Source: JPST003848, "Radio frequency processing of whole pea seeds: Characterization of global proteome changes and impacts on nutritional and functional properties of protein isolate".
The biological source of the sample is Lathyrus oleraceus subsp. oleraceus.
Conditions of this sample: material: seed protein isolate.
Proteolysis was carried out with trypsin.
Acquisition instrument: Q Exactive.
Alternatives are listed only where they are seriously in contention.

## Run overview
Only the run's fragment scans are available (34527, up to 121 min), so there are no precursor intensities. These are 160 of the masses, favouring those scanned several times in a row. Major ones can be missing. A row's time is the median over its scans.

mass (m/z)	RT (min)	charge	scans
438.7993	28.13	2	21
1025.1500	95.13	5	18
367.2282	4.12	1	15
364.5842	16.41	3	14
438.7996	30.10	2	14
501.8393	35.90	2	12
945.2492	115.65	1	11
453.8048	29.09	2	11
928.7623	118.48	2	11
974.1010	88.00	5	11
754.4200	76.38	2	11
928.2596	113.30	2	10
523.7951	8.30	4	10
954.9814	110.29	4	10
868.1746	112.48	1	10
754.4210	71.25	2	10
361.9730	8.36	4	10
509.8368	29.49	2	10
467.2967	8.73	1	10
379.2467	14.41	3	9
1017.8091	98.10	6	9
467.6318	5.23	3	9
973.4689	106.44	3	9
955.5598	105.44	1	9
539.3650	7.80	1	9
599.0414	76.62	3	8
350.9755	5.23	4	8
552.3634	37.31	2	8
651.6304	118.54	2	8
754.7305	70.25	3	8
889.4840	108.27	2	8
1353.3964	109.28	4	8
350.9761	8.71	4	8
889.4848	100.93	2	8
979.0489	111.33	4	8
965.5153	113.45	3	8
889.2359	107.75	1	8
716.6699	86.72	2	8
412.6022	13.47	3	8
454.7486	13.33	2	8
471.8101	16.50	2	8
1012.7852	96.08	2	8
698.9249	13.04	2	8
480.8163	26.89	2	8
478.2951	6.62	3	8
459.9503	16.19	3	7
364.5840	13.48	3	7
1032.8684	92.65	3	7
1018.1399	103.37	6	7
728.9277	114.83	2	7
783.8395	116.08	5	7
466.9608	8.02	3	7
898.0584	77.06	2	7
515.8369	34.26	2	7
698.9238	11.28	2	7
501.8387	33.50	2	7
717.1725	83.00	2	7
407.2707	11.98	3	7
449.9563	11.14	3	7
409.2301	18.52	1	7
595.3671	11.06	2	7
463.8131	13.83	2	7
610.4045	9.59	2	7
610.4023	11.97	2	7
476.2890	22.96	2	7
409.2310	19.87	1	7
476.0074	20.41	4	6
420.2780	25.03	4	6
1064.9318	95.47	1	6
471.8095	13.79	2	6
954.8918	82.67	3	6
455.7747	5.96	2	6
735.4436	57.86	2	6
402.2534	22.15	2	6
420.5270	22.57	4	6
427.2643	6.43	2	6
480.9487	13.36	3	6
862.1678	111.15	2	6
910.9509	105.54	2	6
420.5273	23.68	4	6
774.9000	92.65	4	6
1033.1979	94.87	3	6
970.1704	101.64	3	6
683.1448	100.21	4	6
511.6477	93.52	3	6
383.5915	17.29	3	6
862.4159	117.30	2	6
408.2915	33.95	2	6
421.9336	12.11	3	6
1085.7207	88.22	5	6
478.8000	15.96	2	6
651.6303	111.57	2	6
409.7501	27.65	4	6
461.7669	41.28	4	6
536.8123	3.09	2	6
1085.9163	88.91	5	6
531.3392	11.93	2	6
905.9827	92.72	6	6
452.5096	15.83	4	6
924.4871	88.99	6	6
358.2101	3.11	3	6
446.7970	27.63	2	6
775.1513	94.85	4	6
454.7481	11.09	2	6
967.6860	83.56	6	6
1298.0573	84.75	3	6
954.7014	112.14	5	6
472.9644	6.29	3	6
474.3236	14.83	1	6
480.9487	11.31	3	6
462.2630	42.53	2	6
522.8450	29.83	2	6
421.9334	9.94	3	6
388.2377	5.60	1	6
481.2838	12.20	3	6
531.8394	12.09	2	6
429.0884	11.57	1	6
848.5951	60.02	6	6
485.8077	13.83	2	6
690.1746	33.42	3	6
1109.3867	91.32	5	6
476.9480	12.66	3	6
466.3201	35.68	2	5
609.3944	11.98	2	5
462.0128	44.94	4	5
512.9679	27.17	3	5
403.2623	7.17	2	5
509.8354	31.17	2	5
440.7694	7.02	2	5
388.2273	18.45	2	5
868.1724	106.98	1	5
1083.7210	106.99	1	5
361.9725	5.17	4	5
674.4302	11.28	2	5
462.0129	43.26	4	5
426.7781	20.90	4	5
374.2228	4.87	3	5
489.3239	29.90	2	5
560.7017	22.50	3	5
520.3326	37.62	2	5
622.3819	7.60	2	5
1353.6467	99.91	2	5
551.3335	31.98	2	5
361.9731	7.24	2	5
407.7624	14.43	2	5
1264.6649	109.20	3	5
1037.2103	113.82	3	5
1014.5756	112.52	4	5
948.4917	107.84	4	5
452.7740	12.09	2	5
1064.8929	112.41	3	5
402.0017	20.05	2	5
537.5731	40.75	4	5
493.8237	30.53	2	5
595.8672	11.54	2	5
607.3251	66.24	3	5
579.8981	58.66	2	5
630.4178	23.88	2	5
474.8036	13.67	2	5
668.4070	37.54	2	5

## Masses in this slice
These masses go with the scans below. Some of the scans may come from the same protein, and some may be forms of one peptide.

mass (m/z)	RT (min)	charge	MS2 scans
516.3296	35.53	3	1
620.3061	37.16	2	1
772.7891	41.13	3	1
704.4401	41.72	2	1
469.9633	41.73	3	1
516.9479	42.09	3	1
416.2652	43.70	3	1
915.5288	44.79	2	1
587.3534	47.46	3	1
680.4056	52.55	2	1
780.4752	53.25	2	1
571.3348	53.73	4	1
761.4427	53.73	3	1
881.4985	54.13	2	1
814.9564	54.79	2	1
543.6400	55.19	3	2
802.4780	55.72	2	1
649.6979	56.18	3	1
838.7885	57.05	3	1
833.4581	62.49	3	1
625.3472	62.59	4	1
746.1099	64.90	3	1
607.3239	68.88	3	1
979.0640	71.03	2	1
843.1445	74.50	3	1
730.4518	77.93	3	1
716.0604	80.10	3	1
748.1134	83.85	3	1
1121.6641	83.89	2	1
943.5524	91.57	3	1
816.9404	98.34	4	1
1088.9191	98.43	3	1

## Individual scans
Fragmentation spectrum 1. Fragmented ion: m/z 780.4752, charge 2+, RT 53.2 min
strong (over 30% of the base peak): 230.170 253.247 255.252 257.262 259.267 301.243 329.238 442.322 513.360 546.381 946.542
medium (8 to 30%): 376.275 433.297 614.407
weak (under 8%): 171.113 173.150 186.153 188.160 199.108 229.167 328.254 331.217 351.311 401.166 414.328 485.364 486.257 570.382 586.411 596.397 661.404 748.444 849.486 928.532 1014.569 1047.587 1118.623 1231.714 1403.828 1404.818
Rank 1: [TMT6plex]-VLATPTSDLGK[TMT6plex] (confidence 99%)
From: 26S proteasome non-ATPase regulatory subunit 4 homolog (KIW84_043059, A0A9D5AU64)
Ion assignments: 230.170: cleaved tag, 329.238: b1, 513.360: b3, 442.322: b2, 946.542: y7, 301.243: a1, 546.381: y3, 433.297: y2, 614.407: b4, 376.275: y1, 1014.569: b8, 748.444: y5, 1231.714: y10, 1118.623: y9, 414.328: a2, 661.404: y4, 586.411: a4, 849.486: y6, 401.166: internal-PTSD, 1047.587: y8, 485.364: a3, 199.108: internal-TP, 596.397: b4-H2O, 171.113: internal-LG, 928.532: y7-H2O

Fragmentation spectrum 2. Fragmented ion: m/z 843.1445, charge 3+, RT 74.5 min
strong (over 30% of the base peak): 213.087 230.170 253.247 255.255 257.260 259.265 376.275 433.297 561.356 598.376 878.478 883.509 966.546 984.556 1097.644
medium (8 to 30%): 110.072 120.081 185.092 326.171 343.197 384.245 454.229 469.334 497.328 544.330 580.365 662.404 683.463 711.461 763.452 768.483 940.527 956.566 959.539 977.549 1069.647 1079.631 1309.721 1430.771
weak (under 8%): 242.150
Rank 1: [TMT6plex]-PGLTIGDTIPDLQVDTTQGK[TMT6plex] (confidence 99%)
From: thioredoxin-dependent peroxiredoxin (KIW84_072235, A0A9D4ZWX1)
Ion assignments: 883.509: b7, 984.556: b8, 433.297: y2, 230.170: cleaved tag, 213.087: internal-PD, 598.376: b4, 878.478: y6, 1097.644: b9, 966.546: b8-H2O, 561.356: y3, 376.275: y1, 497.328: b3, 711.461: b5, 454.229: internal-PDLQ, 662.404: y4, 763.452: y5, 326.171: internal-IPD, 977.549: y7, 1069.647: a9, 768.483: b6, 185.092: internal-PD-CO, 956.566: a8, 580.365: b4-H2O, 469.334: a3, 384.245: b2, 683.463: a5, 544.330: y3-NH3, 1079.631: b9-H2O, 1309.721: b11, 959.539: y7-H2O, 1430.771: y11, 242.150: internal-LQ

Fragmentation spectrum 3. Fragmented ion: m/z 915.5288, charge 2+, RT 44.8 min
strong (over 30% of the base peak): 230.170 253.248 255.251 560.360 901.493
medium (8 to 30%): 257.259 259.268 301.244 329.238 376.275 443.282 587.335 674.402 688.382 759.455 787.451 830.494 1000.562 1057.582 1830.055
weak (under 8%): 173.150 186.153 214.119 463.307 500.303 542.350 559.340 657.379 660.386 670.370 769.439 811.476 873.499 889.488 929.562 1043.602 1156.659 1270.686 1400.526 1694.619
Rank 1: [TMT6plex]-VNGSTVNVGVNPSK[TMT6plex] (confidence 99%)
From: 60S ribosomal protein L26B (KIW84_025013, A0A9D4YIB1)
Ion assignments: 230.170: cleaved tag, 560.360: y3, 901.493: b7, 674.402: y4, 688.382: b5, 376.275: y1, 329.238: b1, 301.244: a1, 830.494: y6, 1830.055: parent, 587.335: b4, 1057.582: b9, 443.282: b2, 787.451: b6, 759.455: a6, 1000.562: b8, 559.340: a4, 500.303: b3, 660.386: a5, 657.379: y4-NH3, 929.562: y7, 1043.602: y8, 542.350: y3-H2O, 670.370: b5-H2O, 214.119: internal-VN, 1270.686: b11, 463.307: y2, 873.499: a7, 1156.659: b10, 769.439: b6-H2O

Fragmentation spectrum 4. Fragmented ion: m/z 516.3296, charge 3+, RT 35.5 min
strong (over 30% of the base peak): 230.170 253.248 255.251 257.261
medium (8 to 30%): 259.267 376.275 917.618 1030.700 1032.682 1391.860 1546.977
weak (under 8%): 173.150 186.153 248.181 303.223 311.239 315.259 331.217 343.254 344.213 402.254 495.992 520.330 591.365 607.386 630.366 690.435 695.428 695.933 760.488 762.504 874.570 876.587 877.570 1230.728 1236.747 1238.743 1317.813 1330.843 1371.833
Rank 1: [TMT6plex]-TADLPSK[TMT6plex]K[TMT6plex] (confidence 85%)
From: thioredoxin-dependent peroxiredoxin (KIW84_072235, A0A9D4ZWX1)
Ion assignments: 230.170: cleaved tag, 917.618: y4, 1546.977: parent, 1030.700: y5, 376.275: y1, 630.366: b4, 331.217: b1, 402.254: b2, 303.223: a1

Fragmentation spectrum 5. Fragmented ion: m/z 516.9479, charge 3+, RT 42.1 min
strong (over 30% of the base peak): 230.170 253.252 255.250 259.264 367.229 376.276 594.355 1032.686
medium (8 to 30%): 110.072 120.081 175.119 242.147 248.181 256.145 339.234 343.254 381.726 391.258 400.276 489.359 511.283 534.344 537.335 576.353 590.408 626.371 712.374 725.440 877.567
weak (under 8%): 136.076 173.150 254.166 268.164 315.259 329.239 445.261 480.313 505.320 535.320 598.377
Rank 1: [+229.1629]-HIGGC[+45.9877]TDTLK[+229.1629] (confidence 90%)
From: Monothiol glutaredoxin-S10 (KIW84_061778, A0A9D4W407)
Ion assignments: 230.170: cleaved tag, 367.229: b1, 376.276: y1, 594.355: b4, 489.359: y2, 110.072: imm H, 537.335: b3, 339.234: a1, 590.408: y3, 480.313: b2

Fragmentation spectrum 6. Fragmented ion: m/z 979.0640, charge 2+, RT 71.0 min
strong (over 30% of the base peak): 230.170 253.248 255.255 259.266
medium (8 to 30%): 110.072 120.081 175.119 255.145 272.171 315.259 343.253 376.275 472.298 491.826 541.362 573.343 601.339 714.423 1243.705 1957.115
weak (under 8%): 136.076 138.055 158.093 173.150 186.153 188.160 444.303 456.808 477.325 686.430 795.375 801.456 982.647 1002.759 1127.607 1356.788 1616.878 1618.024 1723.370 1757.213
Rank 1: [TMT6plex]-LEELSQTTTGGILLPR (confidence 90%)
From: Uncharacterized protein (KIW84_046253, A0A9D5AYE9)
Ion assignments: 230.170: cleaved tag, 601.339: b3, 472.298: b2, 1957.115: parent, 315.259: a1, 714.423: b4, 272.171: y2, 343.253: b1, 175.119: y1, 255.145: y2-NH3, 1243.705: y12, 573.343: a3, 801.456: b5, 1356.788: y13, 686.430: a4, 444.303: a2, 158.093: y1-NH3

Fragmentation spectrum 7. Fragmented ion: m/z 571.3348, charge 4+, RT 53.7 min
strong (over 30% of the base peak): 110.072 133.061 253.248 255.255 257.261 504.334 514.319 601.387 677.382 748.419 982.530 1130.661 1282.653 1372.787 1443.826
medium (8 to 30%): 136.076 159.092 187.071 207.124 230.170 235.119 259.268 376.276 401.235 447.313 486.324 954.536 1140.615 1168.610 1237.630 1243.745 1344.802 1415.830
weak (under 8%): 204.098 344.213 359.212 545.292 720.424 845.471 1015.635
Rank 1: [TMT6plex]-EWIK[TMT6plex]DIEAHTPGAK[TMT6plex] (confidence 99%)
From: thioredoxin-dependent peroxiredoxin (KIW84_072235, A0A9D4ZWX1)
Ion assignments: 1372.787: b7, 1130.661: b5, 110.072: imm H, 601.387: y4, 1443.826: b8, 504.334: y3, 230.170: cleaved tag, 486.324: y3-H2O, 1243.745: b6, 376.276: y1, 159.092: imm W, 447.313: y2, 1415.830: a8, 359.212: b1, 545.292: b2, 1015.635: b4

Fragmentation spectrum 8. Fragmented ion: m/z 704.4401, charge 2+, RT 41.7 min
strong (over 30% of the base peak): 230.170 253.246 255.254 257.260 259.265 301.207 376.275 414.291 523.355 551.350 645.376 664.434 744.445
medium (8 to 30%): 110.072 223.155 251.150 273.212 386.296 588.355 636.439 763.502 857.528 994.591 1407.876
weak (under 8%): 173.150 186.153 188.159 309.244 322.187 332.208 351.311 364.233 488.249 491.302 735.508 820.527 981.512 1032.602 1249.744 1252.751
Rank 1: [TMT6plex]-ALHIVGPDK[TMT6plex] (confidence 99%)
From: thioredoxin-dependent peroxiredoxin (KIW84_072235, A0A9D4ZWX1)
Ion assignments: 551.350: b3, 230.170: cleaved tag, 414.291: b2, 301.207: b1, 645.376: y4, 376.275: y1, 744.445: y5, 664.434: b4, 523.355: a3, 588.355: y3, 386.296: a2, 273.212: a1, 251.150: internal-LH, 857.528: y6, 1407.876: parent, 763.502: b5, 223.155: internal-LH-CO, 636.439: a4, 110.072: imm H, 994.591: y7, 364.233: internal-LHI, 491.302: y2, 820.527: b6, 1032.602: b8, 735.508: a5

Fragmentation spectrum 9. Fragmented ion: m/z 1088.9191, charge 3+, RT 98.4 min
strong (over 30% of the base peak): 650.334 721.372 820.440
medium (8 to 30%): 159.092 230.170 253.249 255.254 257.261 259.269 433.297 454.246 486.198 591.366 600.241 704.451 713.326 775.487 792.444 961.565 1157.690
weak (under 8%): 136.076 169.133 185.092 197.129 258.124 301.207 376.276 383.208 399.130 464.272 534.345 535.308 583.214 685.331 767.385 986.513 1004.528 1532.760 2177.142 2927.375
Rank 1: [TMT6plex]-AYADAVPSWDNIVIAYEPVWAIGTGK[TMT6plex] (confidence 99%)
From: Triosephosphate isomerase, chloroplastic (KIW84_031555, A0A9D5B0R7)
Ion assignments: 820.440: b6, 721.372: b5, 650.334: b4, 591.366: y4, 486.198: internal-PSWD, 1157.690: y9, 600.241: internal-PSWDN, 230.170: cleaved tag, 159.092: imm W, 704.451: y5, 792.444: a6, 713.326: internal-PSWDNI, 433.297: y2, 961.565: y7, 775.487: y6, 454.246: internal-PVWA, 136.076: imm Y, 534.345: y3, 376.276: y1, 1004.528: b8, 383.208: internal-PVW, 1532.760: b12, 535.308: b3, 169.133: internal-VP-CO, 197.129: internal-VP, 185.092: internal-PS, 464.272: b2, 301.207: b1, 258.124: internal-WA, 986.513: b8-H2O

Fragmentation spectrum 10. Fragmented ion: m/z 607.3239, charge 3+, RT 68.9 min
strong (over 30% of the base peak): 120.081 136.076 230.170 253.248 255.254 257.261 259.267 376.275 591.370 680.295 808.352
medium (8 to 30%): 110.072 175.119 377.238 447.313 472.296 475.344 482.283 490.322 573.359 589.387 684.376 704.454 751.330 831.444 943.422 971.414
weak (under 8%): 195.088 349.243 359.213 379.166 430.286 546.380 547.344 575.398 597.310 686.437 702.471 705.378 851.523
Rank 1: [+229.1629]-C[+45.9877]VSDAGYFINVK[+229.1629] (confidence 90%)
From: Pectin acetylesterase (KIW84_043262, A0A9D4XHF5)
Ion assignments: 120.081: imm F, 230.170: cleaved tag, 376.275: y1, 808.352: b6, 136.076: imm Y, 680.295: b4, 589.387: y3, 943.422: a7, 475.344: y2, 971.414: b7, 751.330: b5, 702.471: y4, 379.166: b1

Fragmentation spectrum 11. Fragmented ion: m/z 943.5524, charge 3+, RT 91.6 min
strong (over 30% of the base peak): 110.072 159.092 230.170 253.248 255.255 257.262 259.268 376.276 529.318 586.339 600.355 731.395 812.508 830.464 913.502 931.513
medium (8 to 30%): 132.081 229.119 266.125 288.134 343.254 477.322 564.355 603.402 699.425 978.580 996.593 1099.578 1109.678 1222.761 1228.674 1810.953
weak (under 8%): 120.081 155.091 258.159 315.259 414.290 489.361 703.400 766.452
Rank 1: [TMT6plex]-LQDILPSIIHQLGPDNLENLK[TMT6plex] (confidence 99%)
From: Nascent polypeptide-associated complex subunit beta (KIW84_074232, A0A9D4ZXR2)
Ion assignments: 230.170: cleaved tag, 812.508: b5, 586.339: b3, 376.276: y1, 110.072: imm H, 699.425: b4, 343.254: b1, 1109.678: b8, 1222.761: b9, 996.593: b7, 603.402: y3, 1228.674: y9, 978.580: b7-H2O, 489.361: y2, 315.259: a1
Apparently also in the isolation window: [TMT6plex]-LADAMVTWVEAWDEINNNK[TMT6plex]SEETTSTK[TMT6plex] (4+), giving 414.290: b2, 477.322: y2, 529.318: b3, 564.355: y3, 600.355: b4, 731.395: b5, 766.452: y5, 830.464: b6, 931.513: b7, 1810.953: y12

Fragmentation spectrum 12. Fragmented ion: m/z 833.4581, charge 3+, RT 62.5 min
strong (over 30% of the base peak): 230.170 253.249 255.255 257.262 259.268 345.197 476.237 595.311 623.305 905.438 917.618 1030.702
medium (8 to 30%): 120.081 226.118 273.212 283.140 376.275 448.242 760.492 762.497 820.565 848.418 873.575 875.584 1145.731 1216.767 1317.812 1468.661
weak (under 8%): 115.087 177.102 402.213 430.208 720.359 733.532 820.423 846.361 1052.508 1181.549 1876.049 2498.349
Against scan 4, the neutral mass is about 951.39 Da heavier. Shared peaks include scan 4's y1, y4 and y5.
Rank 1: [TMT6plex]-DMFPQGFETADLPSK[TMT6plex]K[TMT6plex] (confidence 99%)
From: thioredoxin-dependent peroxiredoxin (KIW84_072235, A0A9D4ZWX1)
Ion assignments: 917.618: y4, 623.305: b3, 1030.702: y5, 476.237: b2, 345.197: b1, 230.170: cleaved tag, 595.311: a3, 905.438: b6, 448.242: a2, 120.081: imm F, 848.418: b5, 226.118: internal-PQ, 376.275: y1, 283.140: internal-PQG, 820.565: y3, 1468.661: b11, 1216.767: y7, 1145.731: y6, 1317.812: y8, 733.532: y2, 820.423: a5, 720.359: b4, 2498.349: parent, 1052.508: b7, 1181.549: b8, 430.208: internal-FPQG, 1876.049: y13

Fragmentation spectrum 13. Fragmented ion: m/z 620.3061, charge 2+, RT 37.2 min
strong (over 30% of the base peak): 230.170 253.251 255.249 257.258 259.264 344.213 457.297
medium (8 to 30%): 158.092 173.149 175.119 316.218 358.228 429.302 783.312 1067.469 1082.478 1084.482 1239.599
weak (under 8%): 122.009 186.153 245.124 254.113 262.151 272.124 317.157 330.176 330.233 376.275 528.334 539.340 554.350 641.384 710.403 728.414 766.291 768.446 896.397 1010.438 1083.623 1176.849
Rank 1: [+229.1629]-NLPSSC[+45.9877]TSR (confidence 90%)
From: Pectin acetylesterase (KIW84_043262, A0A9D4XHF5)
Ion assignments: 230.170: cleaved tag, 344.213: b1, 457.297: b2, 783.312: y7, 1239.599: parent, 175.119: y1, 429.302: a2, 316.218: a1, 158.092: y1-NH3, 728.414: b5, 262.151: y2, 245.124: y2-NH3, 710.403: b5-H2O, 254.113: internal-PSS-H2O, 766.291: y7-NH3, 641.384: b4, 896.397: y8, 272.124: internal-PSS, 554.350: b3

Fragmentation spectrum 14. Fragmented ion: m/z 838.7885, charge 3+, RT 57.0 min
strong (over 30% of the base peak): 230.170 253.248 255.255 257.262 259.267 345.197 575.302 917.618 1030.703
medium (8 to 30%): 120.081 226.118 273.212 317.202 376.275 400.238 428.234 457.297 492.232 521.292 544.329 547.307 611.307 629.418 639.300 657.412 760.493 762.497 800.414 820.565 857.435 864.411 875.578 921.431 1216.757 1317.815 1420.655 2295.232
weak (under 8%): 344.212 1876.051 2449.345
Against scan 12, the neutral mass is about 15.99 Da heavier. Shared peaks include that scan's b1, y1, y3, y4, y5, y7, y8 and y13. Moved by the same mass: that scan's b2 to 492.232, b3 to 639.300, b5 to 864.411, b6 to 921.431.
Rank 1: [TMT6plex]-DM[Oxidation]FPQGFETADLPSK[TMT6plex]K[TMT6plex] (confidence 99%)
From: thioredoxin-dependent peroxiredoxin (KIW84_072235, A0A9D4ZWX1)
Ion assignments: 917.618: y4, 1030.703: y5, 230.170: cleaved tag, 575.302: b3-CH4SO, 345.197: b1, 639.300: b3, 428.234: b2-CH4SO, 120.081: imm F, 921.431: b6, 492.232: b2, 317.202: a1, 376.275: y1, 800.414: b5-CH4SO, 611.307: a3, 1216.757: y7, 857.435: b6-CH4SO, 1420.655: b11-CH4SO, 1317.815: y8, 820.565: y3, 864.411: b5, 1876.051: y13

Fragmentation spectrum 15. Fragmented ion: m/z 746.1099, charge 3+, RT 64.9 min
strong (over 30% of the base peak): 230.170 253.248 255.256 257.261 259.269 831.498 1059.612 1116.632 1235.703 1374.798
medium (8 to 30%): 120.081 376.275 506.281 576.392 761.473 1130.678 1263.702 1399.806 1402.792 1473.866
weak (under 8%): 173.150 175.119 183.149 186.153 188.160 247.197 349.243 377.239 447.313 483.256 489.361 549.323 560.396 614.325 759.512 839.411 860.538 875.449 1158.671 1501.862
Rank 1: [TMT6plex]-K[TMT6plex]EDIDGFLVGGASLK[TMT6plex] (confidence 99%)
From: Triosephosphate isomerase, chloroplastic (KIW84_031555, A0A9D5B0R7)
Ion assignments: 230.170: cleaved tag, 1059.612: b5, 1235.703: a7, 831.498: b3, 1116.632: b6, 376.275: y1, 1263.702: b7, 120.081: imm F, 761.473: y6, 576.392: y3, 489.361: y2, 860.538: y7

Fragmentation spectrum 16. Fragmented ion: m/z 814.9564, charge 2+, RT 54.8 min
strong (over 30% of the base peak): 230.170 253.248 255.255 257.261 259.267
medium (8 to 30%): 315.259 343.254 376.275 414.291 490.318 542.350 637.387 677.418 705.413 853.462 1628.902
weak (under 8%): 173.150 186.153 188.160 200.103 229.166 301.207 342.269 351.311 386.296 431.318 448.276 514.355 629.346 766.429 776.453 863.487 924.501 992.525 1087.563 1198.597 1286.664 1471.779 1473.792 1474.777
Rank 1: [TMT6plex]-IAQYASEFNK[TMT6plex] (confidence 99%)
From: thioredoxin-dependent peroxiredoxin (KIW84_072235, A0A9D4ZWX1)
Ion assignments: 230.170: cleaved tag, 542.350: b3, 315.259: a1, 343.254: b1, 414.291: b2, 705.413: b4, 1628.902: parent, 637.387: y3, 376.275: y1, 853.462: y5, 490.318: y2, 677.418: a4, 776.453: b5, 514.355: a3, 924.501: y6, 992.525: b7, 766.429: y4, 863.487: b6, 386.296: a2, 1087.563: y7, 1286.664: y9, 1198.597: y8-NH3

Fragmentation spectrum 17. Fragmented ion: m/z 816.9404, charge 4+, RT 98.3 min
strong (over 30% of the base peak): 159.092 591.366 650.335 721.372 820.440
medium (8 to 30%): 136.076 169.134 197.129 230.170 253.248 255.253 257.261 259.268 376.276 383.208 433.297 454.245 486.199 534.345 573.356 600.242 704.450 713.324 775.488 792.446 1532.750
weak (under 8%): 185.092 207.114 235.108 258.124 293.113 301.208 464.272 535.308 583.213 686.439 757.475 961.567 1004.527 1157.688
The same neutral mass as scan 9, in a different charge state and at about the same time. The peaks in common include scan 9's y1, y2, y3, y4, y5, y6, y7 and y9.
Rank 1: [TMT6plex]-AYADAVPSWDNIVIAYEPVWAIGTGK[TMT6plex] (confidence 99%)
From: Triosephosphate isomerase, chloroplastic (KIW84_031555, A0A9D5B0R7)
Ion assignments: 820.440: b6, 721.372: b5, 650.335: b4, 591.366: y4, 159.092: imm W, 433.297: y2, 486.199: internal-PSWD, 704.450: y5, 230.170: cleaved tag, 534.345: y3, 792.446: a6, 600.242: internal-PSWDN, 775.488: y6, 454.245: internal-PVWA, 136.076: imm Y, 573.356: y4-H2O, 376.276: y1, 713.324: internal-PSWDNI, 383.208: internal-PVW, 1532.750: b12, 197.129: internal-VP, 169.134: internal-VP-CO, 301.208: b1, 464.272: b2, 1157.688: y9, 185.092: internal-PS, 535.308: b3, 961.567: y7, 258.124: internal-WA, 757.475: y6-H2O, 293.113: internal-YE, 1004.527: b8, 686.439: y5-H2O, 207.114: internal-YA-CO, 235.108: internal-YA

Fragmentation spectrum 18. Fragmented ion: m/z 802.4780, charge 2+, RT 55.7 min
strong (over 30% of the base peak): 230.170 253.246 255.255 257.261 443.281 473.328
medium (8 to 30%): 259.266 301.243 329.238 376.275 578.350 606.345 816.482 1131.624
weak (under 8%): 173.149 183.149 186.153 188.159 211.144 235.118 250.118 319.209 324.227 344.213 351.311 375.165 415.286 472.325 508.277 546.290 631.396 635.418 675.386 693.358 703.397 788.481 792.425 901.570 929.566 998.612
Rank 1: [TMT6plex]-VNYPIISDPK[TMT6plex] (confidence 99%)
From: thioredoxin-dependent peroxiredoxin (KIW84_072235, A0A9D4ZWX1)
Ion assignments: 473.328: y2, 230.170: cleaved tag, 443.281: b2, 578.350: a3, 606.345: b3, 329.238: b1, 301.243: a1, 1131.624: b8, 376.275: y1, 816.482: b5, 788.481: a5, 415.286: a2, 211.144: internal-PI, 703.397: b4, 183.149: internal-PI-CO, 998.612: y7, 675.386: y4, 901.570: a6, 929.566: b6, 375.165: internal-NYP, 324.227: internal-PII

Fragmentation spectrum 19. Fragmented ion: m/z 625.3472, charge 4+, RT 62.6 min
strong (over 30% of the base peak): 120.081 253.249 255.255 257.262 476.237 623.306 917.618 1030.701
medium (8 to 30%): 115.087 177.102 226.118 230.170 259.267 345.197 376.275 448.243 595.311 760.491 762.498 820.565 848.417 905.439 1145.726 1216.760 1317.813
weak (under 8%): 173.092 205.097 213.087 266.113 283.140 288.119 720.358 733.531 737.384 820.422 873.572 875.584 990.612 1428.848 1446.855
Same neutral mass as scan 12, at another charge and at about the same time. The peaks in common include scan 12's y1, y2, y3, y4, y5, y6, y7 and y8.
Rank 1: [TMT6plex]-DMFPQGFETADLPSK[TMT6plex]K[TMT6plex] (confidence 99%)
From: thioredoxin-dependent peroxiredoxin (KIW84_072235, A0A9D4ZWX1)
Ion assignments: 917.618: y4, 623.306: b3, 1030.701: y5, 476.237: b2, 120.081: imm F, 595.311: a3, 905.439: b6, 345.197: b1, 1145.726: y6, 230.170: cleaved tag, 1317.813: y8, 448.243: a2, 1216.760: y7, 226.118: internal-PQ, 848.417: b5, 177.102: internal-GF-CO, 820.565: y3, 376.275: y1, 288.119: internal-TAD, 1446.855: y9, 283.140: internal-PQG, 720.358: b4, 205.097: internal-GF, 820.422: a5, 1428.848: y9-H2O, 733.531: y2, 173.092: internal-TA

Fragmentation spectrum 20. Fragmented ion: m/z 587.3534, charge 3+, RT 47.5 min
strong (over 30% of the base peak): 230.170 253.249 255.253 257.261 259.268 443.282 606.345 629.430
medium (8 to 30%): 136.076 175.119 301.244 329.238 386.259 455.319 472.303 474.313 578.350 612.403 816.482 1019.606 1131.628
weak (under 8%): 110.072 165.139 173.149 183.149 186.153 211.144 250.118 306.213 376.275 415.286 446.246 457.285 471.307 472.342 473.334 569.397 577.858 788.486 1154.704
Compared with scan 18, this peptide measures about 156.10 Da heavier. Shared peaks include that scan's b1, b2, b3, b5 and b8. Moved by the same mass: scan 18's y2 to 629.430 (y3 here), y7 to 1154.704 (y8 here).
Rank 1: [TMT6plex]-VNYPIISDPK[TMT6plex]R (confidence 99%)
From: thioredoxin-dependent peroxiredoxin (KIW84_072235, A0A9D4ZWX1)
Ion assignments: 629.430: y3, 230.170: cleaved tag, 606.345: b3, 443.282: b2, 578.350: a3, 612.403: y3-NH3, 175.119: y1, 816.482: b5, 329.238: b1, 136.076: imm Y, 301.244: a1, 455.319: internal-PK[TMT6plex], 1131.628: b8, 1154.704: y8, 183.149: internal-PI-CO, 211.144: internal-PI, 788.486: a5, 415.286: a2, 577.858: y8²⁺

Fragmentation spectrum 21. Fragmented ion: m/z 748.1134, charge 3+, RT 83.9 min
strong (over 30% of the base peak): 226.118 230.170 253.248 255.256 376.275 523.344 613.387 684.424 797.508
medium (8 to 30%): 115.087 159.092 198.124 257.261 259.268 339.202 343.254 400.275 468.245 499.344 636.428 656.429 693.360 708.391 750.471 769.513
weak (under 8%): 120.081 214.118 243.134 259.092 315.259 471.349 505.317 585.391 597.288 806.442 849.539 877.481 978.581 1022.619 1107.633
Rank 1: [TMT6plex]-IGVNAIPQIEEVNIFK[TMT6plex] (confidence 99%)
From: Nascent polypeptide-associated complex subunit beta (KIW84_074232, A0A9D4ZXR2)
Ion assignments: 684.424: b5, 613.387: b4, 797.508: b6, 523.344: y2, 226.118: internal-PQ, 230.170: cleaved tag, 376.275: y1, 656.429: a5, 750.471: y4, 769.513: a6, 499.344: b3, 339.202: internal-IPQ, 636.428: y3, 468.245: internal-PQIE, 400.275: b2, 343.254: b1, 198.124: internal-PQ-CO, 849.539: y5, 597.288: internal-PQIEE, 1022.619: b8, 315.259: a1, 471.349: a3, 243.134: internal-IE, 585.391: a4, 259.092: internal-EE, 1107.633: y7, 214.118: internal-VN, 120.081: imm F, 978.581: y6

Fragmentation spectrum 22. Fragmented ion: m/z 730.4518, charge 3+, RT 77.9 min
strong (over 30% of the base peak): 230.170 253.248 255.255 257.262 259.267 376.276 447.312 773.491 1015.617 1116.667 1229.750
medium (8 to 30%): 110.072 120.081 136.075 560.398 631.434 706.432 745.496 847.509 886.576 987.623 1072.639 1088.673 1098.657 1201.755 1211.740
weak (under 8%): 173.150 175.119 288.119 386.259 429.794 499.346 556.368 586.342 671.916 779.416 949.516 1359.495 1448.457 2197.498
Rank 1: [TMT6plex]-K[TMT6plex]GELETLISEAIAK[TMT6plex] (confidence 99%)
From: Monothiol glutaredoxin-S10 (KIW84_061778, A0A9D4W407)
Ion assignments: 1116.667: b6, 1015.617: b5, 230.170: cleaved tag, 1229.750: b7, 447.312: y2, 376.276: y1, 773.491: b3, 1098.657: b6-H2O, 987.623: a5, 847.509: y6, 1201.755: a7, 1088.673: a6, 886.576: b4, 1211.740: b7-H2O, 706.432: b9-H2O²⁺, 631.434: y4, 745.496: a3, 560.398: y3, 671.916: b8²⁺, 288.119: internal-SEA

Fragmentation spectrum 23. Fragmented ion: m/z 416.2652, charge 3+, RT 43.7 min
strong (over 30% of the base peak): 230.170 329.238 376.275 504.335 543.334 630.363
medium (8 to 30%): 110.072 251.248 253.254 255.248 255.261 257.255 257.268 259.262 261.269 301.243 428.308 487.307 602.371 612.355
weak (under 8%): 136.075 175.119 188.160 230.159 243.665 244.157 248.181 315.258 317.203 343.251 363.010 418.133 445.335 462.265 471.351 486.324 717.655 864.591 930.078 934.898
Rank 1: [TMT6plex]-VVDSLQK[TMT6plex] (confidence 99%)
From: thioredoxin-dependent peroxiredoxin (KIW84_072235, A0A9D4ZWX1)
Ion assignments: 543.334: b3, 230.170: cleaved tag, 376.275: y1, 329.238: b1, 504.335: y2, 630.363: b4, 612.355: b4-H2O, 487.307: y2-NH3, 428.308: b2, 301.243: a1, 602.371: a4, 486.324: y2-H2O, 244.157: y2-NH3²⁺

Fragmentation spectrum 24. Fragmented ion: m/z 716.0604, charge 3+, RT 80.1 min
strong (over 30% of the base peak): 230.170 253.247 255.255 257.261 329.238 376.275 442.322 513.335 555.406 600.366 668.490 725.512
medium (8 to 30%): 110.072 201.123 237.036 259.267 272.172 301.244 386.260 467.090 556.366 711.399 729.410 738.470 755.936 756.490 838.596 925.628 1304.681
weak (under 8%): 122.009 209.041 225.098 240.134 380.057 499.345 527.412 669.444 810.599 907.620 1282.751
Rank 1: [+229.1629]-VLLLGLSC[+45.9877]DDLESHK[+229.1629] (confidence 90%)
From: thioredoxin-dependent peroxiredoxin (KIW84_072235, A0A9D4ZWX1)
Ion assignments: 725.512: b5, 555.406: b3, 376.275: y1, 230.170: cleaved tag, 442.322: b2, 513.335: y2, 600.366: y3, 668.490: b4, 329.238: b1, 729.410: y4, 110.072: imm H, 838.596: b6, 711.399: y4-H2O, 301.244: a1, 1304.681: b10, 201.123: internal-LS, 925.628: b7, 467.090: internal-SC[+45.9877]DD, 237.036: internal-SC[+45.9877], 225.098: internal-SH, 380.057: internal-C[+45.9877]DD, 209.041: internal-SC[+45.9877]-CO, 810.599: a6, 527.412: a3, 907.620: b7-H2O

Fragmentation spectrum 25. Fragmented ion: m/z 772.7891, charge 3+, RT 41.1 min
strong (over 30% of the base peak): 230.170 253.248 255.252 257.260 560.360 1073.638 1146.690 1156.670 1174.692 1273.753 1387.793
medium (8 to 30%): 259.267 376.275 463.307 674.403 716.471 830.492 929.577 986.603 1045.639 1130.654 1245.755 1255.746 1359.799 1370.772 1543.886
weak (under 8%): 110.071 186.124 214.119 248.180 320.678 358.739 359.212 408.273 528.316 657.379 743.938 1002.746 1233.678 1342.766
Relative to scan 3, the neutral mass is about 486.30 Da heavier. The peaks in common include scan 3's y1, y2, y3, y4 and y6. Shifted by that mass: scan 3's b2 to 929.577 (b4 here), b3 to 986.603 (b5 here), b4 to 1073.638 (b6 here), b5 to 1174.692 (b7 here), b6 to 1273.753 (b8 here).
Rank 1: [TMT6plex]-EK[TMT6plex]VNGSTVNVGVNPSK[TMT6plex] (confidence 99%)
From: 60S ribosomal protein L26B (KIW84_025013, A0A9D4YIB1)
Ion assignments: 1387.793: b9, 560.360: y3, 1174.692: b7, 1273.753: b8, 230.170: cleaved tag, 1146.690: a7, 1073.638: b6, 1156.670: b7-H2O, 674.403: y4, 376.275: y1, 463.307: y2, 830.492: y6, 1245.755: a8, 1045.639: a6, 929.577: b4, 1255.746: b8-H2O, 1543.886: b11, 1359.799: a9, 716.471: b2, 986.603: b5, 1370.772: b9-NH3, 214.119: internal-VN, 359.212: b1, 528.316: b6-H2O²⁺, 743.938: b10²⁺, 657.379: y4-NH3, 408.273: b3²⁺, 186.124: internal-VN-CO, 358.739: b2²⁺

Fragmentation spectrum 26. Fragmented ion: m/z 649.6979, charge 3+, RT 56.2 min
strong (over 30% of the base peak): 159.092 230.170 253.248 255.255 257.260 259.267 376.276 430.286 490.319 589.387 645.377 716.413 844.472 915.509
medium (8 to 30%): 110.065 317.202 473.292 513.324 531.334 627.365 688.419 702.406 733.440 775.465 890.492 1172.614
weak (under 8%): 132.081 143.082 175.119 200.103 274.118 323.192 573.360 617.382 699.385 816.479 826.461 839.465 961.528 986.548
Rank 1: [TMT6plex]-SLTNAQAAADWVNK[TMT6plex] (confidence 99%)
From: glucan endo-1,3-beta-D-glucosidase (KIW84_074120, A0A9D4VQH9)
Ion assignments: 645.377: b4, 716.413: b5, 490.319: y2, 230.170: cleaved tag, 159.092: imm W, 589.387: y3, 915.509: b7, 376.276: y1, 430.286: b2, 844.472: b6, 531.334: b3, 627.365: b4-H2O, 513.324: b3-H2O, 775.465: y4, 1172.614: b10, 317.202: b1, 473.292: y2-NH3, 688.419: a5, 890.492: y5, 961.528: y6, 200.103: internal-AQ, 816.479: a6, 617.382: a4, 986.548: b8, 143.082: internal-AA, 699.385: b5-NH3, 826.461: b6-H2O

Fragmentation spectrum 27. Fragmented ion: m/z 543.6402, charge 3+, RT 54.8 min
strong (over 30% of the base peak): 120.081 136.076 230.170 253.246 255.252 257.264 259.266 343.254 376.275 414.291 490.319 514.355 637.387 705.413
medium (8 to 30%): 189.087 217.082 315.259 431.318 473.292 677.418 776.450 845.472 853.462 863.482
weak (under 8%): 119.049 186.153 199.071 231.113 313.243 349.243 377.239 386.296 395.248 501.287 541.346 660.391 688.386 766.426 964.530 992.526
Same neutral mass as scan 16, in a different charge state and at about the same time. The peaks in common include that scan's b5, b6, b7, y1, y2, y3, y4 and y5.
Rank 1: [TMT6plex]-IAQYASEFNK[TMT6plex] (confidence 99%)
From: thioredoxin-dependent peroxiredoxin (KIW84_072235, A0A9D4ZWX1)
Ion assignments: 230.170: cleaved tag, 136.076: imm Y, 414.291: b2, 490.319: y2, 705.413: b4, 120.081: imm F, 637.387: y3, 376.275: y1, 343.254: b1, 514.355: a3, 677.418: a4, 315.259: a1, 776.450: b5, 845.472: b6-H2O, 473.292: y2-NH3, 853.462: y5, 863.482: b6, 189.087: internal-SE-CO, 217.082: internal-SE, 766.426: y4, 386.296: a2, 199.071: internal-SE-H2O, 992.526: b7, 688.386: b4-NH3, 964.530: a7

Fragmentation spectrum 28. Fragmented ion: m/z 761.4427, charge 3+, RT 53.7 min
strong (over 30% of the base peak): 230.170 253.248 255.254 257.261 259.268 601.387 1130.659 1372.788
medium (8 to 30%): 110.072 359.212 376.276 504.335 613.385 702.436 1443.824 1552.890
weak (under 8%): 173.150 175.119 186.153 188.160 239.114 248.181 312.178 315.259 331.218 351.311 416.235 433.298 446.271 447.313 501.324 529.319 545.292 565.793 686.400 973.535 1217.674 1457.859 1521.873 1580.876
Same neutral mass as scan 7, at another charge and at about the same time. Shared peaks include that scan's b2, b5, b7, b8, y1, y2, y3 and y4.
Rank 1: [TMT6plex]-EWIK[TMT6plex]DIEAHTPGAK[TMT6plex] (confidence 99%)
From: thioredoxin-dependent peroxiredoxin (KIW84_072235, A0A9D4ZWX1)
Ion assignments: 601.387: y4, 230.170: cleaved tag, 1130.659: b5, 1372.788: b7, 110.072: imm H, 1443.824: b8, 376.276: y1, 359.212: b1, 1552.890: a9, 702.436: y5, 504.335: y3, 545.292: b2, 331.218: a1, 1580.876: b9, 447.313: y2

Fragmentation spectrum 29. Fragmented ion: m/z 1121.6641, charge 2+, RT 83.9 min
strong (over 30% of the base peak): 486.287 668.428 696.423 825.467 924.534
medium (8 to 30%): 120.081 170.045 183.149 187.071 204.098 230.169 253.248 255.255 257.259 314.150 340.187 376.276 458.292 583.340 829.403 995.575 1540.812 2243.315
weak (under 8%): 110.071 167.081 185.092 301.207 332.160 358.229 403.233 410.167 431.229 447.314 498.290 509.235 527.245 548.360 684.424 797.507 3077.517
The same neutral mass as scan 21, in a different charge state and at about the same time. The peaks in common include that scan's b5, b6 and y1.
Rank 1: [TMT6plex]-IGVNAIPQIEEVNIFK[TMT6plex] (confidence 60%)
From: Nascent polypeptide-associated complex subunit beta (KIW84_074232, A0A9D4ZXR2), if the peptide is right
Ion assignments: 230.169: cleaved tag, 120.081: imm F, 376.276: y1, 684.424: b5, 797.507: b6

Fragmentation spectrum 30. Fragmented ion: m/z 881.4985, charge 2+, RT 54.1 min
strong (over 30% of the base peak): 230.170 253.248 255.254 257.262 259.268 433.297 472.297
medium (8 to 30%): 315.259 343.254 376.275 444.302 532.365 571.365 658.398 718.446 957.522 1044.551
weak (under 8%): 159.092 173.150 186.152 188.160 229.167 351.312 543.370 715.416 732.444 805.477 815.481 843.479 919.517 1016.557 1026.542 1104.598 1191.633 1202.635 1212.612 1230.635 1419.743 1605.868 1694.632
Rank 1: [TMT6plex]-IEVSGQNSWVGK[TMT6plex] (confidence 99%)
From: Triosephosphate isomerase, chloroplastic (KIW84_031555, A0A9D5B0R7)
Ion assignments: 230.170: cleaved tag, 472.297: b2, 433.297: y2, 343.254: b1, 571.365: b3, 315.259: a1, 957.522: b7, 532.365: y3, 1044.551: b8, 658.398: b4, 376.275: y1, 444.302: a2, 718.446: y4, 843.479: b6, 815.481: a6, 159.092: imm W, 1202.635: a9, 805.477: y5, 1191.633: y9, 1026.542: b8-H2O, 1016.557: a8, 543.370: a3, 1230.635: b9, 1212.612: b9-H2O, 715.416: b5, 1104.598: y8, 919.517: y6, 1419.743: y11

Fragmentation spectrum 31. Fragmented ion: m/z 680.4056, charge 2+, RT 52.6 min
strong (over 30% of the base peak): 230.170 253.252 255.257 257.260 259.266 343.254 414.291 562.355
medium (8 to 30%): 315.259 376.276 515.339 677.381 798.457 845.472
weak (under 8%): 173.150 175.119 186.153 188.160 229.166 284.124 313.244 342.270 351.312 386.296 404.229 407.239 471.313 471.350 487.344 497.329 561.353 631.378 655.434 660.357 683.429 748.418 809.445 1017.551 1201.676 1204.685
Rank 1: [TMT6plex]-IATPAN[Deamidated]WK[TMT6plex] (confidence 99%)
From: thioredoxin-dependent peroxiredoxin (KIW84_072235, A0A9D4ZWX1)
Ion assignments: 562.355: y2, 230.170: cleaved tag, 343.254: b1, 414.291: b2, 315.259: a1, 515.339: b3, 376.276: y1, 798.457: b6, 677.381: y3, 845.472: y5, 487.344: a3, 497.329: b3-H2O, 386.296: a2, 683.429: b5, 1017.551: y7, 660.357: y3-NH3, 748.418: y4, 284.124: internal-PAN[Deamidated], 655.434: a5

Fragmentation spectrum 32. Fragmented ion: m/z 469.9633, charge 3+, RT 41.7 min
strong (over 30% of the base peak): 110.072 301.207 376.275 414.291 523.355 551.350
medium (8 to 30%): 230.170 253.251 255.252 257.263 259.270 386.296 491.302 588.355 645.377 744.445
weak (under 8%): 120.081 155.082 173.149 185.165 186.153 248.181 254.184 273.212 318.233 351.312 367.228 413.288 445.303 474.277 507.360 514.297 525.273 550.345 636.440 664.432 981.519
The same neutral mass as scan 8, in a different charge state and at about the same time. Recurring here: scan 8's b2, b3, b4, y1, y2, y3, y4 and y5.
Rank 1: [TMT6plex]-ALHIVGPDK[TMT6plex] (confidence 99%)
From: thioredoxin-dependent peroxiredoxin (KIW84_072235, A0A9D4ZWX1)
Ion assignments: 551.350: b3, 414.291: b2, 523.355: a3, 110.072: imm H, 301.207: b1, 376.275: y1, 645.377: y4, 230.170: cleaved tag, 588.355: y3, 491.302: y2, 386.296: a2, 744.445: y5, 273.212: a1, 636.440: a4, 664.432: b4, 155.082: internal-GP, 474.277: y2-NH3

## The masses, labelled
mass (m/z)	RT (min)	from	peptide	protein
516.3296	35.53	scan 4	[TMT6plex]-TADLPSK[TMT6plex]K[TMT6plex]	thioredoxin-dependent peroxiredoxin (A0A9D4ZWX1)
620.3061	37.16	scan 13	[+229.1629]-NLPSSC[+45.9877]TSR	Pectin acetylesterase (A0A9D4XHF5)
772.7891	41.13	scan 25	[TMT6plex]-EK[TMT6plex]VNGSTVNVGVNPSK[TMT6plex]	60S ribosomal protein L26B (A0A9D4YIB1)
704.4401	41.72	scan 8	[TMT6plex]-ALHIVGPDK[TMT6plex]	thioredoxin-dependent peroxiredoxin (A0A9D4ZWX1)
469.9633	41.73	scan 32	[TMT6plex]-ALHIVGPDK[TMT6plex]	thioredoxin-dependent peroxiredoxin (A0A9D4ZWX1)
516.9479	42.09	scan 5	[+229.1629]-HIGGC[+45.9877]TDTLK[+229.1629]	Monothiol glutaredoxin-S10 (A0A9D4W407)
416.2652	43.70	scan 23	[TMT6plex]-VVDSLQK[TMT6plex]	thioredoxin-dependent peroxiredoxin (A0A9D4ZWX1)
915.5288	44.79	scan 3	[TMT6plex]-VNGSTVNVGVNPSK[TMT6plex]	60S ribosomal protein L26B (A0A9D4YIB1)
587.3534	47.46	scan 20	[TMT6plex]-VNYPIISDPK[TMT6plex]R	thioredoxin-dependent peroxiredoxin (A0A9D4ZWX1)
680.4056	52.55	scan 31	[TMT6plex]-IATPAN[Deamidated]WK[TMT6plex]	thioredoxin-dependent peroxiredoxin (A0A9D4ZWX1)
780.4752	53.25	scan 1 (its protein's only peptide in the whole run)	[TMT6plex]-VLATPTSDLGK[TMT6plex]	26S proteasome non-ATPase regulatory subunit 4 homolog (A0A9D5AU64) (rests on one peptide)
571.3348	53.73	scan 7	[TMT6plex]-EWIK[TMT6plex]DIEAHTPGAK[TMT6plex]	thioredoxin-dependent peroxiredoxin (A0A9D4ZWX1)
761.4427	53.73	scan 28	[TMT6plex]-EWIK[TMT6plex]DIEAHTPGAK[TMT6plex]	thioredoxin-dependent peroxiredoxin (A0A9D4ZWX1)
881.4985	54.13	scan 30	[TMT6plex]-IEVSGQNSWVGK[TMT6plex]	Triosephosphate isomerase, chloroplastic (A0A9D5B0R7)
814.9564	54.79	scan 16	[TMT6plex]-IAQYASEFNK[TMT6plex]	thioredoxin-dependent peroxiredoxin (A0A9D4ZWX1)
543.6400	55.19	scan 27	[TMT6plex]-IAQYASEFNK[TMT6plex]	thioredoxin-dependent peroxiredoxin (A0A9D4ZWX1)
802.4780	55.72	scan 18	[TMT6plex]-VNYPIISDPK[TMT6plex]	thioredoxin-dependent peroxiredoxin (A0A9D4ZWX1)
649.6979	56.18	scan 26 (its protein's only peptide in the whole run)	[TMT6plex]-SLTNAQAAADWVNK[TMT6plex]	glucan endo-1,3-beta-D-glucosidase (A0A9D4VQH9) (rests on one peptide)
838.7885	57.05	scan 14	[TMT6plex]-DM[Oxidation]FPQGFETADLPSK[TMT6plex]K[TMT6plex]	thioredoxin-dependent peroxiredoxin (A0A9D4ZWX1)
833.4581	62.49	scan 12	[TMT6plex]-DMFPQGFETADLPSK[TMT6plex]K[TMT6plex]	thioredoxin-dependent peroxiredoxin (A0A9D4ZWX1)
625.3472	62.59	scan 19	[TMT6plex]-DMFPQGFETADLPSK[TMT6plex]K[TMT6plex]	thioredoxin-dependent peroxiredoxin (A0A9D4ZWX1)
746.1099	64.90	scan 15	[TMT6plex]-K[TMT6plex]EDIDGFLVGGASLK[TMT6plex]	Triosephosphate isomerase, chloroplastic (A0A9D5B0R7)
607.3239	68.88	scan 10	[+229.1629]-C[+45.9877]VSDAGYFINVK[+229.1629]	Pectin acetylesterase (A0A9D4XHF5)
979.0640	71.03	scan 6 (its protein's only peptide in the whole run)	[TMT6plex]-LEELSQTTTGGILLPR	Uncharacterized protein (A0A9D5AYE9) (rests on one peptide)
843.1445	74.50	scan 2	[TMT6plex]-PGLTIGDTIPDLQVDTTQGK[TMT6plex]	thioredoxin-dependent peroxiredoxin (A0A9D4ZWX1)
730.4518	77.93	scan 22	[TMT6plex]-K[TMT6plex]GELETLISEAIAK[TMT6plex]	Monothiol glutaredoxin-S10 (A0A9D4W407)
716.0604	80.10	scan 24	[+229.1629]-VLLLGLSC[+45.9877]DDLESHK[+229.1629]	thioredoxin-dependent peroxiredoxin (A0A9D4ZWX1)
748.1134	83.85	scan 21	[TMT6plex]-IGVNAIPQIEEVNIFK[TMT6plex]	Nascent polypeptide-associated complex subunit beta (A0A9D4ZXR2)
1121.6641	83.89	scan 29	[TMT6plex]-IGVNAIPQIEEVNIFK[TMT6plex] (uncertain)	Nascent polypeptide-associated complex subunit beta (A0A9D4ZXR2), if the peptide is right
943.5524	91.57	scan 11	[TMT6plex]-LQDILPSIIHQLGPDNLENLK[TMT6plex]	Nascent polypeptide-associated complex subunit beta (A0A9D4ZXR2)
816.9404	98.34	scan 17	[TMT6plex]-AYADAVPSWDNIVIAYEPVWAIGTGK[TMT6plex]	Triosephosphate isomerase, chloroplastic (A0A9D5B0R7)
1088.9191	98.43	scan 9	[TMT6plex]-AYADAVPSWDNIVIAYEPVWAIGTGK[TMT6plex]	Triosephosphate isomerase, chloroplastic (A0A9D5B0R7)

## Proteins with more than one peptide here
- Scans 2, 4, 7, 8, 12, 14, 16, 18, 19, 20, 23, 24, 27, 28, 31 and 32: 11 peptides of thioredoxin-dependent peroxiredoxin (KIW84_072235, A0A9D4ZWX1). These scans cover residues 12-31, 63-72, 75-114, 138-146, 168-174, 180-187 and 205-220 of its 228 residues.
- Scans 3 and 25: 2 peptides of 60S ribosomal protein L26B (KIW84_025013, A0A9D4YIB1). These scans cover residues 87-102 of its 146 residues.
- Scans 5 and 22: 2 peptides of Monothiol glutaredoxin-S10 (KIW84_061778, A0A9D4W407). These scans cover residues 148-157 and 161-174 of its 178 residues.
- Scans 9, 15, 17 and 30: 3 peptides of Triosephosphate isomerase, chloroplastic (KIW84_031555, A0A9D5B0R7). These scans cover residues 115-126, 205-230 and 279-293 of its 311 residues.
- Scans 10 and 13: 2 peptides of Pectin acetylesterase (KIW84_043262, A0A9D4XHF5). These scans cover residues 200-211 and 235-243 of its 393 residues.
- Scans 11 and 21: 2 peptides of Nascent polypeptide-associated complex subunit beta (KIW84_074232, A0A9D4ZXR2). These scans cover residues 72-87 and 119-139 of its 187 residues. Scan 29 may belong here too.